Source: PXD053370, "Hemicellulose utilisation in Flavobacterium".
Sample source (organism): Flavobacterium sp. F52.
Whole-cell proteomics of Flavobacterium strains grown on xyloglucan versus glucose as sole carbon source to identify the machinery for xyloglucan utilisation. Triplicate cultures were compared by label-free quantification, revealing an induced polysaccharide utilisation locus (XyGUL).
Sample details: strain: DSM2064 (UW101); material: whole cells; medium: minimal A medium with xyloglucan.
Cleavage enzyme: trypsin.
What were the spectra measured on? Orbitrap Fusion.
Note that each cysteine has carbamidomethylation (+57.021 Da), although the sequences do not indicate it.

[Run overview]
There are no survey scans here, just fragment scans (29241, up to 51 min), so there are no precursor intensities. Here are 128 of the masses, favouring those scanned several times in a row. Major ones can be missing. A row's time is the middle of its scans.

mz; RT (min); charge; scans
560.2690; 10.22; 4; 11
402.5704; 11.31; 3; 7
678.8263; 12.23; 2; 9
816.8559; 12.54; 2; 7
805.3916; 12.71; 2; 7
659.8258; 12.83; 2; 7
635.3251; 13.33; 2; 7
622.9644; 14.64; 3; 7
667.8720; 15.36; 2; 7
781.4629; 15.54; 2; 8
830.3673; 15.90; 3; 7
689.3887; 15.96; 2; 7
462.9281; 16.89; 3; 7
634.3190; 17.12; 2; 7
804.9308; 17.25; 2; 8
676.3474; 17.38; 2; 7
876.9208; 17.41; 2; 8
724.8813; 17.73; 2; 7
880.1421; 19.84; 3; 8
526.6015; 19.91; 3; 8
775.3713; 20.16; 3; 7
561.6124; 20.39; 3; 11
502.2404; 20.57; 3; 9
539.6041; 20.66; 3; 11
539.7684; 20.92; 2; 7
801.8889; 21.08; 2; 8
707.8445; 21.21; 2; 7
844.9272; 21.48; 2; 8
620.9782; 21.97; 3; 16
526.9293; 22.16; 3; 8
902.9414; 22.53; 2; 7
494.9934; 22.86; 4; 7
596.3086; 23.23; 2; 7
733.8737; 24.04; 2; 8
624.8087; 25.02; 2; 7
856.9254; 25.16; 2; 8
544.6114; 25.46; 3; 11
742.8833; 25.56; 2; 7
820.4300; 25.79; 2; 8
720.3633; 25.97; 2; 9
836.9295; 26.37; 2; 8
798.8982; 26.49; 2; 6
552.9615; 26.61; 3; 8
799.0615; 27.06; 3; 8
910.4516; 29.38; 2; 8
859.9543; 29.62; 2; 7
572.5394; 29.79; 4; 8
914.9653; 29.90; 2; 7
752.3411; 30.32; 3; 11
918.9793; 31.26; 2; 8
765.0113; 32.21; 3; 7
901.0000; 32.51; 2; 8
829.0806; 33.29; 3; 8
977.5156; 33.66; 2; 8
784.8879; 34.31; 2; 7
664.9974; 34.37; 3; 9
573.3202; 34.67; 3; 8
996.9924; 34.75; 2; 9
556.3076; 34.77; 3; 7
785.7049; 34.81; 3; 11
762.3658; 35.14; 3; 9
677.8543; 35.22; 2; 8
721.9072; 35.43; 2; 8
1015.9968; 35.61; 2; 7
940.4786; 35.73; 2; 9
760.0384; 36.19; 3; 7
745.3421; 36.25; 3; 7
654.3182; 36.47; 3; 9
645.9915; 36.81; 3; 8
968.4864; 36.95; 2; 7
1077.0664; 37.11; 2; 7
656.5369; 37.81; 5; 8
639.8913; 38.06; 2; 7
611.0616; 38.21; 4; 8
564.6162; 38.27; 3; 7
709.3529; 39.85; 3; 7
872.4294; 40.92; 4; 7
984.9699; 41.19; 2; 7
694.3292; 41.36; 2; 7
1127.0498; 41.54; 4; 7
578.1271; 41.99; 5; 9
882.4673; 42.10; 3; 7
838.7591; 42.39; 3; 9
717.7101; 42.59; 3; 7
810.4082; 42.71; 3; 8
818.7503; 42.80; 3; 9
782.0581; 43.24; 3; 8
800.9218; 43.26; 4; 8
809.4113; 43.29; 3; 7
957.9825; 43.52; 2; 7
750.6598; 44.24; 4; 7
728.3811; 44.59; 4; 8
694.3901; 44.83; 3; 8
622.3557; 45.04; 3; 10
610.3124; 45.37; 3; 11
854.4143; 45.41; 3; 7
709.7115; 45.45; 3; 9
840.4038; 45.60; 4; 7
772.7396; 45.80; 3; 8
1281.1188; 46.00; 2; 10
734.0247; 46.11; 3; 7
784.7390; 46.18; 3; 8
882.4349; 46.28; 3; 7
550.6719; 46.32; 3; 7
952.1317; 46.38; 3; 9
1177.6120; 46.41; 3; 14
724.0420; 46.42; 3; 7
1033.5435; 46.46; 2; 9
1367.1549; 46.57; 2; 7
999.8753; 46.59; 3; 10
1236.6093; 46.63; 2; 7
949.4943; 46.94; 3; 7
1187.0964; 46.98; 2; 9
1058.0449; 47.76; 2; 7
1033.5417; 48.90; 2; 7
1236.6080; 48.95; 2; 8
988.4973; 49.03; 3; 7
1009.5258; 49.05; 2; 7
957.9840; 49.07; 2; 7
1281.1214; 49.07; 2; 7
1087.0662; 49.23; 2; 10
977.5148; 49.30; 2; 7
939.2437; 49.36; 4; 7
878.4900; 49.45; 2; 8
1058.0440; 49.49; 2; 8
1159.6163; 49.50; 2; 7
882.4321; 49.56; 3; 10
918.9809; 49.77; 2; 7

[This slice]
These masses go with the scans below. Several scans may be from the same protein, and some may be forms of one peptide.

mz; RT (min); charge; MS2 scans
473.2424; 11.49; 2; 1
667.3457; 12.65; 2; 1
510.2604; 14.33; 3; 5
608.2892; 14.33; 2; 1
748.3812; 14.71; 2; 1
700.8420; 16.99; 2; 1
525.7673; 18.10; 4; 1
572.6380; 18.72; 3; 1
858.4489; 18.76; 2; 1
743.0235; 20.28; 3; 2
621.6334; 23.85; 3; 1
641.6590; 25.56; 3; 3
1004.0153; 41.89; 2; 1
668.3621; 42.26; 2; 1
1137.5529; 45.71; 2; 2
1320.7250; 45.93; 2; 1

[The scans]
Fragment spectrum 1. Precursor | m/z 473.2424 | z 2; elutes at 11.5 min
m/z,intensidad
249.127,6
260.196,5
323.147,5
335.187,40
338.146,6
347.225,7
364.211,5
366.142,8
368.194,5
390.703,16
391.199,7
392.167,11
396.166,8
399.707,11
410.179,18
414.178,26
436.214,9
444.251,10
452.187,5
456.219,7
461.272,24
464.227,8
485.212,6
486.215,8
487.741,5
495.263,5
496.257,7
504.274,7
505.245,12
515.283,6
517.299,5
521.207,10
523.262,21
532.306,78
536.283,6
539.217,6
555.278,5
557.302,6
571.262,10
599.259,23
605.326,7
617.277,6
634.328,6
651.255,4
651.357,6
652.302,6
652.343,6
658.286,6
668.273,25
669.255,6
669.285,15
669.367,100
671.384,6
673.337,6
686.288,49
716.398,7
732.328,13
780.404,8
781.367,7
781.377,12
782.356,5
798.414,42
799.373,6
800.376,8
Fragment ions:
ion	m/z
a(2)	249.127
y(2)	260.196
internal-HAN	323.147
y(6)²⁺	335.187
internal-EHA	338.146
y(3)	347.225
y(7)-H2O²⁺	390.703
y(7)-NH3²⁺	391.199
b(3)-H2O	396.166
y(7)²⁺	399.707
internal-HANS	410.179
b(3)	414.178
y(4)-NH3	444.251
internal-EHAN	452.187
y(4)	461.272
b(4)	485.212
y(5)-NH3	515.283
y(5)	532.306
a(5)	571.262
b(5)	599.259
y(6)-H2O	651.357
y(6)-NH3	652.343
b(6)-H2O	668.273
b(6)-NH3	669.255
y(6)	669.367
b(6)	686.288
y(7)-H2O	780.404
b(7)-H2O	781.367
y(7)-NH3	781.377
b(7)-NH3	782.356
y(7)	798.414
b(7)	799.373
Top hit: FEHANSLK (prob. 0.99)

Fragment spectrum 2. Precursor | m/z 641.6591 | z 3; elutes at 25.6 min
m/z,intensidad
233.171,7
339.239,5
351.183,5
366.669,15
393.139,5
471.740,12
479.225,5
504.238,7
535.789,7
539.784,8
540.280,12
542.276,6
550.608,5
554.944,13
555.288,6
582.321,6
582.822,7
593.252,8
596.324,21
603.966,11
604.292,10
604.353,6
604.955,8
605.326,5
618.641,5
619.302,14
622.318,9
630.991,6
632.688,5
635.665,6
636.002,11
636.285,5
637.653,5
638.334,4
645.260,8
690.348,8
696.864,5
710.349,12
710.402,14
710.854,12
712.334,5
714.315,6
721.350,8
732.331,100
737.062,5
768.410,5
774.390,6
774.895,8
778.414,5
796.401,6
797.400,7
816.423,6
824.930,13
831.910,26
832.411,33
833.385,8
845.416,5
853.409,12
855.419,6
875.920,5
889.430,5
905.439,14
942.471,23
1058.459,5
Fragment ions:
ion	m/z
internal-KPL	339.239
y(7)²⁺	366.669
y(9)²⁺	471.740
y(5)	504.238
y(10)²⁺	535.789
b(9)²⁺	539.784
y(15)³⁺	554.944
b(10)²⁺	596.324
y(16)³⁺	603.966
b(5)	619.302
parent-H2O³⁺	635.665
parent-H2O³⁺+i	636.002
b(6)	690.348
y(13)²⁺	710.349
y(13)²⁺+i	710.854
y(7)-H2O	714.315
y(7)	732.331
y(14)²⁺	774.390
y(14)²⁺+i	774.895
b(14)²⁺	796.401
y(15)²⁺	831.910
y(15)²⁺+i	832.411
y(8)	845.416
b(7)	853.409
y(16)²⁺	905.439
y(9)	942.471
Top hit: LFDKDAYKPLPMGDGQK (prob. 0.99)

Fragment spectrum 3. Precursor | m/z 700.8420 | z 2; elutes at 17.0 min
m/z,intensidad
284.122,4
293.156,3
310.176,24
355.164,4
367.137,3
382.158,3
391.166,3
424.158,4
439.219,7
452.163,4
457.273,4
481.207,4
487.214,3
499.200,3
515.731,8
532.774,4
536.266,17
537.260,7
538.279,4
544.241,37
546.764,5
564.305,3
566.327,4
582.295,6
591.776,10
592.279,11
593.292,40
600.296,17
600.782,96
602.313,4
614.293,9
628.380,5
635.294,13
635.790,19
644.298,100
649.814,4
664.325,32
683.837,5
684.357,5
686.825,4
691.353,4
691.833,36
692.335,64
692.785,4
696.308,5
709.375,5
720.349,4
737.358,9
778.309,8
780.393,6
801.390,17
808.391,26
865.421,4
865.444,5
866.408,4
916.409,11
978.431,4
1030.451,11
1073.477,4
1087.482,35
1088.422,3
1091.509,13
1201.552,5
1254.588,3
Fragment ions:
ion	m/z
internal-GPE	284.122
y(2)	310.176
internal-NDH	367.137
internal-GNDH	424.158
y(3)	439.219
y(9)²⁺	515.731
y(4)	536.266
b(11)-H2O²⁺	537.260
y(10)²⁺	544.241
b(6)-H2O	582.295
y(11)-H2O²⁺	591.776
y(11)-NH3²⁺	592.279
y(5)	593.292
b(6)	600.296
y(11)²⁺	600.782
y(12)-H2O²⁺	635.294
y(12)-NH3²⁺	635.790
y(12)²⁺	644.298
y(6)	664.325
parent-H2O²⁺	691.833
parent-NH3²⁺	692.335
b(7)	737.358
a(8)	780.393
y(7)	801.390
b(8)	808.391
b(9)	865.421
y(8)	916.409
y(9)	1030.451
y(10)	1087.482
b(11)	1091.509
b(12)	1254.588
Top hit: ISIGNDHAGPEYK (prob. 0.99)

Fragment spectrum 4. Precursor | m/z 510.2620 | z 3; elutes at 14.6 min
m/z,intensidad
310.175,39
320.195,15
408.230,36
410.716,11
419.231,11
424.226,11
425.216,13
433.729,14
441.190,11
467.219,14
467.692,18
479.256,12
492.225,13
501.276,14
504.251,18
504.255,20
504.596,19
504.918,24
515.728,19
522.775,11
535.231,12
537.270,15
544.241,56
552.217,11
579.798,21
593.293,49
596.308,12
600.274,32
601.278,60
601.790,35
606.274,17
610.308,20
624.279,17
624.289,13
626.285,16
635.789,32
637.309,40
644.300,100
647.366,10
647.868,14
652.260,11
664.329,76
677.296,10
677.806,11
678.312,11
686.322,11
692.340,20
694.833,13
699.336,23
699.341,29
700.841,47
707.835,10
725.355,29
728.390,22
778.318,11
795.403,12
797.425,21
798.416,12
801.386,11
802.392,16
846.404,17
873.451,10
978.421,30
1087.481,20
Compared with scan 3, the neutral mass is about 128.09 Da heavier. Recurring here: scan 3's y(2), y(5), y(6), y(7), y(9)²⁺, y(10), y(10)²⁺ and y(12)²⁺. Shifted by that mass: scan 3's b(6) to 728.390 (b(7) here).
Fragment ions:
ion	m/z
y(2)	310.175
b(8)-H2O²⁺	424.226
parent-H2O³⁺	504.255
y(9)²⁺	515.728
y(10)-H2O²⁺	535.231
b(11)-NH3²⁺	537.270
y(10)²⁺	544.241
y(5)	593.293
b(12)-NH3²⁺	601.790
b(12)²⁺	610.308
y(12)-NH3²⁺	635.789
y(12)²⁺	644.300
y(6)	664.329
y(13)²⁺	700.841
b(7)	728.390
y(7)	801.386
y(10)	1087.481
Top hit: KISIGNDHAGPEYK (prob. 0.99)

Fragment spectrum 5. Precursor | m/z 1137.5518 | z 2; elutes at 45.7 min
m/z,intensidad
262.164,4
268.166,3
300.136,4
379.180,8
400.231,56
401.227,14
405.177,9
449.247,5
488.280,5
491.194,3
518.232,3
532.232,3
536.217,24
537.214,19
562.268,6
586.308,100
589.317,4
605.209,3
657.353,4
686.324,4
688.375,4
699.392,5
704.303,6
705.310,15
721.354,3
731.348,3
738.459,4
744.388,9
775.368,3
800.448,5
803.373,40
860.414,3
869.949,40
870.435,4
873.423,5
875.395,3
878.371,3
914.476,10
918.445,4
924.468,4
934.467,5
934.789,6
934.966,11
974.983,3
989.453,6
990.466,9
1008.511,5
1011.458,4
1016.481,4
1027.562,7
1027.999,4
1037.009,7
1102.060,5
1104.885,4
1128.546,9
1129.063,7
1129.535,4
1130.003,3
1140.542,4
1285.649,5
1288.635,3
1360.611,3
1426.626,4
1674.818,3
Fragment ions:
ion	m/z
internal-PAV	268.166
y(3)	400.231
b(5)	536.217
y(4)	586.308
y(5)	699.392
b(7)	704.303
y(6)	800.448
b(8)	803.373
y(14)²⁺	869.949
y(7)	914.476
y(15)²⁺	934.467
b(9)	989.453
y(8)	1027.562
y(17)-NH3²⁺	1027.999
parent-H2O²⁺	1128.546
y(10)	1285.649
b(12)	1360.611
Top hit: AMGFEPAVWEELNTIWPQR (prob. 0.99)

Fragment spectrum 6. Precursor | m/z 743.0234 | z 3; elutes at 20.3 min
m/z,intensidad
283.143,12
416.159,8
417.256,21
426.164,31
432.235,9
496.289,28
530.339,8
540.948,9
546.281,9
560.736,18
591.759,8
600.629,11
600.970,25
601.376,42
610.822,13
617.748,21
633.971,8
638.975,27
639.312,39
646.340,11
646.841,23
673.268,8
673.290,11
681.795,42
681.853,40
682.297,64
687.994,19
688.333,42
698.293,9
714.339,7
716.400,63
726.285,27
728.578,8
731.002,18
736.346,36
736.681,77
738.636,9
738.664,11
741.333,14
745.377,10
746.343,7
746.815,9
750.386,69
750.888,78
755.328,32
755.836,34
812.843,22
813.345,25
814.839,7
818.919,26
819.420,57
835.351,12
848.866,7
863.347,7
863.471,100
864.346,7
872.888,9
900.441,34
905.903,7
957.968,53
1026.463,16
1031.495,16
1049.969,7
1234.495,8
Fragment ions: -
Top hit: unidentified
A peptide near this m/z would explain some peaks: YFDYHHAANDKFDAINKR [z=3] - y(3) 417.256, b(3) 426.164, y(4) 530.339, y(5) 601.376, b(5) 726.285, b(6) 863.347, y(7) 863.471, b(10) 1234.495

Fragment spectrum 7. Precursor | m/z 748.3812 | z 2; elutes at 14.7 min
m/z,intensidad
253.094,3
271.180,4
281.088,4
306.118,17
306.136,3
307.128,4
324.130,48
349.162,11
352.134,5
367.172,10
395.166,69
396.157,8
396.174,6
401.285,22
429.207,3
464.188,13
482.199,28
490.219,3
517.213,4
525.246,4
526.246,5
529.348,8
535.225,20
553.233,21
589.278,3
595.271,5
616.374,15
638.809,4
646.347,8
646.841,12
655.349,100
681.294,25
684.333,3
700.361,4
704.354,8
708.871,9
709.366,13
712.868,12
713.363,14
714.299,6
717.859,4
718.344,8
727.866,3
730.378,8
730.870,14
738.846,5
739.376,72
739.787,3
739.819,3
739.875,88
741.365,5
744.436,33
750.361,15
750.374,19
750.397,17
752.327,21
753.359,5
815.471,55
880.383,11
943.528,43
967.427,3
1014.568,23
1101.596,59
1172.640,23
Fragment ions:
ion	m/z
internal-DH	253.094
y(2)-NH3	271.180
b(3)-H2O	306.118
b(3)	324.130
a(4)	367.172
b(4)	395.166
y(3)	401.285
b(5)-H2O	464.188
b(5)	482.199
y(4)	529.348
b(6)-H2O	535.225
b(6)	553.233
y(5)	616.374
y(12)-H2O²⁺	646.347
y(12)-NH3²⁺	646.841
y(12)²⁺	655.349
b(7)	681.294
y(13)-NH3²⁺	704.354
y(13)²⁺	712.868
parent-H2O²⁺	739.376
parent-NH3²⁺	739.875
y(6)	744.436
b(8)	752.327
y(7)	815.471
b(9)	880.383
y(8)	943.528
b(10)	967.427
y(9)	1014.568
y(10)	1101.596
y(11)	1172.640
Top hit: ADHASAQAQSQLIR (prob. 0.99)

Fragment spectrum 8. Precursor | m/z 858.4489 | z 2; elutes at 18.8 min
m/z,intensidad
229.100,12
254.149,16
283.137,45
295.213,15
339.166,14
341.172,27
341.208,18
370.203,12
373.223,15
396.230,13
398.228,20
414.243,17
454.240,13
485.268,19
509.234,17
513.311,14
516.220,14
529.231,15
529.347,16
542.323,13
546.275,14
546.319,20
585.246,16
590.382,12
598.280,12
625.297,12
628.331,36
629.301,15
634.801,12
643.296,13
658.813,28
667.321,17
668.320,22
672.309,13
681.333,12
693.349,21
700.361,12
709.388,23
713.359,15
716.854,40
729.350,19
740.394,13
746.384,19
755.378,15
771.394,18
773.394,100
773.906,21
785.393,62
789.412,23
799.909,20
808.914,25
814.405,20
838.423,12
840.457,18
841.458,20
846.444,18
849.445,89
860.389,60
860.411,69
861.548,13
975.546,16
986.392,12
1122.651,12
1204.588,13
Fragment ions:
ion	m/z
internal-HYSQ	516.220
y(5)	546.319
b(11)²⁺	629.301
y(11)-NH3²⁺	658.813
y(11)²⁺	667.321
y(6)	709.388
y(12)²⁺	716.854
y(13)²⁺	773.394
b(14)²⁺	785.393
y(14)-H2O²⁺	799.909
y(14)²⁺	808.914
y(7)	846.444
parent-H2O²⁺	849.445
y(10)	1204.588
Top hit: VAIVEDDKHYSQALK (prob. 0.99)

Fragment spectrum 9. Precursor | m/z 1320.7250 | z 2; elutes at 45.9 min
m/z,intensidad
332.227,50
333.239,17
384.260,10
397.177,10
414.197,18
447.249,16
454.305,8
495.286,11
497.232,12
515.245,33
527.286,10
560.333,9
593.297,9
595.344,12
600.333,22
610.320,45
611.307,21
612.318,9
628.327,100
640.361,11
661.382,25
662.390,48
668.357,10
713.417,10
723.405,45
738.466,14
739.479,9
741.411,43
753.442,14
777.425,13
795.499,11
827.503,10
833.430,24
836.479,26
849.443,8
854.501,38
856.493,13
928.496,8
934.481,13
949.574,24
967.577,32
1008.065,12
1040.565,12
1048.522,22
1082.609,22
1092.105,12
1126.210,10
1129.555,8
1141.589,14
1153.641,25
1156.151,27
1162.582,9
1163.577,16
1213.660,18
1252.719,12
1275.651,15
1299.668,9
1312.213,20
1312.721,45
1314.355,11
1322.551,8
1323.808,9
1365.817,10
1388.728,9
Fragment ions:
ion	m/z
y(3)	332.227
internal-LDQG	414.197
y(4)	447.249
b(5)-H2O	497.232
b(5)	515.245
y(5)	560.333
a(6)	600.333
b(6)-H2O	610.320
b(6)-NH3	611.307
b(6)	628.327
y(6)	661.382
a(7)	713.417
b(7)-H2O	723.405
b(7)	741.411
y(8)	833.430
b(8)-H2O	836.479
b(8)	854.501
y(9)	934.481
b(9)-H2O	949.574
b(9)	967.577
y(10)	1048.522
b(10)	1082.609
y(21)²⁺	1092.105
b(11)	1153.641
y(22)²⁺	1156.151
y(11)	1162.582
y(23)²⁺	1213.660
b(12)	1252.719
y(12)	1275.651
parent-NH3²⁺	1312.213
parent-NH3²⁺+i	1312.721
b(13)	1365.817
y(13)	1388.728
Top hit: TLDQGLILLDAVILNNTGDTIDGKK (prob. 0.99)

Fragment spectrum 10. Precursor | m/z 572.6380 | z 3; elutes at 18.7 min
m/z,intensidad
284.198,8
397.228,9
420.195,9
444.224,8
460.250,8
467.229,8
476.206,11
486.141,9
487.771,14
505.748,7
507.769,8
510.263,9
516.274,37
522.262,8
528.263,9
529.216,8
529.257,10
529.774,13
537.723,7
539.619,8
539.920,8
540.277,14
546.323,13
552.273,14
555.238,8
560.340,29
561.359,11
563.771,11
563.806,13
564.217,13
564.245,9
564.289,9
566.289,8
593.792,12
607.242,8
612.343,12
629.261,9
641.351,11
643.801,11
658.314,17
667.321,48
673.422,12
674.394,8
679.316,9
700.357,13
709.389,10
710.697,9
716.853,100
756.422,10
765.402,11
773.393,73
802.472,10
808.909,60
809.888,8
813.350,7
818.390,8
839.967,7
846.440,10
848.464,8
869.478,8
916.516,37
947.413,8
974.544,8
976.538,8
Same neutral mass as scan 8, at another charge and at about the same time. Shared peaks include scan 8's y(5), y(6), y(7), y(11)²⁺, y(12)²⁺, y(13)²⁺ and y(14)²⁺.
Fragment ions:
ion	m/z
b(3)	284.198
y(8)²⁺	487.771
y(5)	546.323
y(10)-H2O²⁺	593.792
y(11)-H2O²⁺	658.314
y(11)²⁺	667.321
y(6)	709.389
y(12)²⁺	716.853
y(13)²⁺	773.393
y(14)²⁺	808.909
y(7)	846.440
y(8)	974.544
Top hit: VAIVEDDKHYSQALK (prob. 0.99)

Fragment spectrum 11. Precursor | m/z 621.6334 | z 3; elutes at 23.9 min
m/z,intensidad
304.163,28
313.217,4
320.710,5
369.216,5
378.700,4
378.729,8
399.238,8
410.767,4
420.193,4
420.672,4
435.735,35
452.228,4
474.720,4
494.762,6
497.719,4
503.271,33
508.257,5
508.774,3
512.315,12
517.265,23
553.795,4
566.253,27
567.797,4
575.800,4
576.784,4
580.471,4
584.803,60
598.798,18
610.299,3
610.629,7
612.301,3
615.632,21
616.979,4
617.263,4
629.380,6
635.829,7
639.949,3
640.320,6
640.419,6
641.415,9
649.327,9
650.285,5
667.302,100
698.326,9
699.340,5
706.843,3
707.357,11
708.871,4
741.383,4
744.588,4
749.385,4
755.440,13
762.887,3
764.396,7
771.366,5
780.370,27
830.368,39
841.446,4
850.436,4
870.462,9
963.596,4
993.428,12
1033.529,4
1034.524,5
Fragment ions:
ion	m/z
y(2)	304.163
b(5)²⁺	320.710
b(6)-H2O²⁺	369.216
b(3)	399.238
b(7)²⁺	435.735
b(8)-H2O²⁺	508.257
b(4)	512.315
b(8)²⁺	517.265
y(4)	566.253
b(9)²⁺	598.798
parent-H2O³⁺	615.632
b(10)-H2O²⁺	640.320
b(5)	640.419
b(10)²⁺	649.327
y(5)-NH3	650.285
y(5)	667.302
b(6)	755.440
b(12)-H2O²⁺	771.366
b(12)²⁺	780.370
y(6)	830.368
b(7)	870.462
y(7)	993.428
b(8)	1033.529
Top hit: IREIKDDYYTFDER (prob. 0.99)

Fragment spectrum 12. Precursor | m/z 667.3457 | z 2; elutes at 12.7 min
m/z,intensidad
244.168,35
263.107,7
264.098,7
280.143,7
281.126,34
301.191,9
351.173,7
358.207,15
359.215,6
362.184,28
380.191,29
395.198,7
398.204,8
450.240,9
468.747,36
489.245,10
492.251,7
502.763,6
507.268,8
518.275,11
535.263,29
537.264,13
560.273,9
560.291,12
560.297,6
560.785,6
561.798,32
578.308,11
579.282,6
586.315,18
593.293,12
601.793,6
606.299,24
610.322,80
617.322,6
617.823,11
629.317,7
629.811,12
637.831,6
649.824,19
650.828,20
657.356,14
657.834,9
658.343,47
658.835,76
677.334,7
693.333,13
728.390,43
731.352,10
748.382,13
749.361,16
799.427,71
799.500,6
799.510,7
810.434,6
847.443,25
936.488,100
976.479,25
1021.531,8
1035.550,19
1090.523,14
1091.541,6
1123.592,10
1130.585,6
Fragment ions:
ion	m/z
y(2)	244.168
b(3)-H2O	281.126
y(3)	358.207
b(4)-H2O	380.191
b(4)	398.204
y(9)²⁺	468.747
internal-PSVHA	492.251
a(5)	507.268
y(10)²⁺	518.275
b(5)	535.263
y(11)²⁺	561.798
y(5)	586.315
b(6)	606.299
y(12)²⁺	610.322
y(6)	657.356
parent-H2O²⁺	658.343
parent-NH3²⁺	658.835
b(7)	677.334
y(7)	728.390
b(8)-NH3	731.352
b(8)	748.382
y(8)	799.427
b(9)	847.443
y(9)	936.488
b(10)	976.479
y(10)	1035.550
b(11)	1090.523
Top hit: NPSVHAAAVENPK (prob. 0.99)

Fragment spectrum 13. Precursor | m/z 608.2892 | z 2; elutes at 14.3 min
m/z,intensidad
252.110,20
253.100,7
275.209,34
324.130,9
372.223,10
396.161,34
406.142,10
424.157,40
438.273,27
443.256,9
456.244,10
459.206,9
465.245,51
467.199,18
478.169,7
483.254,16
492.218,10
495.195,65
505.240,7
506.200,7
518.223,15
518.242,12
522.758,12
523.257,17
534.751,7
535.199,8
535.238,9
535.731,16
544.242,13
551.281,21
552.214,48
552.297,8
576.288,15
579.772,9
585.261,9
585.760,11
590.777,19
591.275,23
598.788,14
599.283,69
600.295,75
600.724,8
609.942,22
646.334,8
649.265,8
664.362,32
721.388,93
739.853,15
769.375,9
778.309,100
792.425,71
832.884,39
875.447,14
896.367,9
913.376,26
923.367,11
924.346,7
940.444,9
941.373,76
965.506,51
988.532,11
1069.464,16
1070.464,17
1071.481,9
Fragment ions:
ion	m/z
y(2)	275.209
internal-DHA	324.130
a(4)	396.161
b(4)-H2O	406.142
b(4)	424.157
y(3)	438.273
y(8)-H2O²⁺	456.244
y(8)²⁺	465.245
a(5)	467.199
b(5)-NH3	478.169
b(5)	495.195
y(9)²⁺	522.758
b(10)²⁺	535.238
b(6)	552.214
y(10)²⁺	579.772
parent-H2O²⁺	599.283
b(7)	649.265
y(5)	664.362
y(6)	721.388
b(8)	778.309
y(7)	792.425
a(9)	913.376
b(9)-H2O	923.367
b(9)-NH3	924.346
b(9)	941.373
b(10)	1069.464
b(10)+i	1070.464
Top hit: GNDHAGPEYKK (prob. 0.99)

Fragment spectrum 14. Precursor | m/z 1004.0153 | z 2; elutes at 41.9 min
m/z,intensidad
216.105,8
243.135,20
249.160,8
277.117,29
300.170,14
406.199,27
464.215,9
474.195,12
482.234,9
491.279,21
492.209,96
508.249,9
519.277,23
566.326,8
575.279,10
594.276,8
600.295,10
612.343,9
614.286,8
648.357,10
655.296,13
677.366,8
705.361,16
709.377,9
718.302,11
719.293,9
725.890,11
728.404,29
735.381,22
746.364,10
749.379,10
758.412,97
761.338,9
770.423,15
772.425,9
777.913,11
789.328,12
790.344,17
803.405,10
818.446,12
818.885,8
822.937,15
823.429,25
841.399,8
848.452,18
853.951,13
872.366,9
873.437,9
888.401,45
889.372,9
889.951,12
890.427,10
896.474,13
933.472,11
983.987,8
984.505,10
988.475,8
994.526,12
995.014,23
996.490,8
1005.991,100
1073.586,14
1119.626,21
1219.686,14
Fragment ions:
ion	m/z
a(4)	464.215
b(4)-H2O	474.195
b(4)	492.209
y(6)	648.357
b(6)	718.302
y(7)	735.381
y(15)²⁺	758.412
b(7)	789.328
y(16)²⁺	822.937
b(8)	888.401
y(17)²⁺	896.474
parent-H2O²⁺	995.014
y(11)	1119.626
Top hit: NTFEPEAVGTLISDTVVSK (prob. 0.90)

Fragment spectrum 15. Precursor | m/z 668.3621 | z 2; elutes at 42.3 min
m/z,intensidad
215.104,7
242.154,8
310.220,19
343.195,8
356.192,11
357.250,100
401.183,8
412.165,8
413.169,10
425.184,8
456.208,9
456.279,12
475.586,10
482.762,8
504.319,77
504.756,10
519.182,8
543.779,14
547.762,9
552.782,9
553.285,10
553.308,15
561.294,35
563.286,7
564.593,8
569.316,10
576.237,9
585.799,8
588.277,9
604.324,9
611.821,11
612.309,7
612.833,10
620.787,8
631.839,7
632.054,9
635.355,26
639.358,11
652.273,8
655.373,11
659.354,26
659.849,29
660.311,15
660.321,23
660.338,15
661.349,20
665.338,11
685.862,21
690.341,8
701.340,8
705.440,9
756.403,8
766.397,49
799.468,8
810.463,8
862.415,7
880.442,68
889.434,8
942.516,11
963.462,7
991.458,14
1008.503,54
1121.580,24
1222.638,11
Fragment ions:
ion	m/z
internal-TLQ	343.195
internal-LQN	356.192
y(3)	357.250
b(4)	456.279
y(4)	504.319
y(8)²⁺	504.756
y(9)-NH3²⁺	552.782
y(9)-NH3²⁺+i	553.285
b(5)-NH3	553.308
y(9)²⁺	561.294
y(10)²⁺	611.821
y(5)	635.355
parent-H2O²⁺	659.354
parent-NH3²⁺	659.849
y(6)	766.397
y(7)	880.442
y(8)-NH3	991.458
y(8)	1008.503
y(9)	1121.580
y(10)	1222.638
Top hit: LTLQNMMFPLK (prob. 0.99)

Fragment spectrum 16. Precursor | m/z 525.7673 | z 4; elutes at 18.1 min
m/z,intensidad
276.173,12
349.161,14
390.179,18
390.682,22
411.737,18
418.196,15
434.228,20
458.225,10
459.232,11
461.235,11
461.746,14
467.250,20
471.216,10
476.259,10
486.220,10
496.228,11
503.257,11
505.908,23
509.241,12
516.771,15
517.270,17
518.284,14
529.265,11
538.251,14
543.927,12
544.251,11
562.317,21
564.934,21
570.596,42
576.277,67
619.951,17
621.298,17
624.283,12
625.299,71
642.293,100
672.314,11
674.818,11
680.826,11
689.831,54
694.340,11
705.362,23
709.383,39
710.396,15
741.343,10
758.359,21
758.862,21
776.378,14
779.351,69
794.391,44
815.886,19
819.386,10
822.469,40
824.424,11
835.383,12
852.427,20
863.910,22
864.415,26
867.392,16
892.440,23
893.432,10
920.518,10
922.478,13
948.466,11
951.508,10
Fragment ions:
ion	m/z
internal-PNH	349.161
y(6)²⁺	390.179
internal-PNHH	486.220
internal-FPNH	496.228
y(12)³⁺	505.908
y(13)³⁺	543.927
y(14)³⁺	576.277
y(10)²⁺	621.298
y(5)-H2O	624.283
y(15)³⁺	625.299
y(5)	642.293
y(11)-H2O²⁺	680.826
y(11)²⁺	689.831
b(6)-NH3	705.362
y(12)²⁺	758.359
y(12)²⁺+i	758.862
y(6)	779.351
y(14)²⁺	863.910
y(14)²⁺+i	864.415
y(7)	892.440
Top hit: ILFPNHHSVYLHDTNHR (prob. 0.99)

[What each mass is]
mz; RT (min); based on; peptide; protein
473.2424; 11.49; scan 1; FEHANSLK; Uncharacterized protein (A0ABY0LTB6)
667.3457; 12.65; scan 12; NPSVHAAAVENPK; -
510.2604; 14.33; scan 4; KISIGNDHAGPEYK; Ribose 5-phosphate isomerase B (A0ABY0LB64)
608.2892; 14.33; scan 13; GNDHAGPEYKK; Ribose 5-phosphate isomerase B (A0ABY0LB64)
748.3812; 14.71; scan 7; ADHASAQAQSQLIR; -
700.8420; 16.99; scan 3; ISIGNDHAGPEYK; Ribose 5-phosphate isomerase B (A0ABY0LB64)
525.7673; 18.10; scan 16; ILFPNHHSVYLHDTNHR; Peptidoglycan binding domain-containing protein (A0A444W1K1)
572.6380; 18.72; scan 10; VAIVEDDKHYSQALK; -
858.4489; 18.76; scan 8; VAIVEDDKHYSQALK; -
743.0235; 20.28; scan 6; no label; -
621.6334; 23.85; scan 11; IREIKDDYYTFDER; -
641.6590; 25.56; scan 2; LFDKDAYKPLPMGDGQK; -
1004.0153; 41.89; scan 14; NTFEPEAVGTLISDTVVSK; -
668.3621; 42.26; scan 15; LTLQNMMFPLK; -
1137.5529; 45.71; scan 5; AMGFEPAVWEELNTIWPQR; Uncharacterized protein (A0ABY0LTB6)
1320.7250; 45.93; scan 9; TLDQGLILLDAVILNNTGDTIDGKK; -

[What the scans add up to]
- Scans 1 and 5: 2 peptides of Uncharacterized protein (SAMN02927916_2682, A0ABY0LTB6, Flavobacterium anhuiense). These scans cover residues 109-116 and 165-183 of its 318 residues.
- Scans 3, 4 and 13: 3 peptides of Ribose 5-phosphate isomerase B (SAMN02927916_0892, A0ABY0LB64, Flavobacterium anhuiense). These scans cover residues 2-16 of its 143 residues.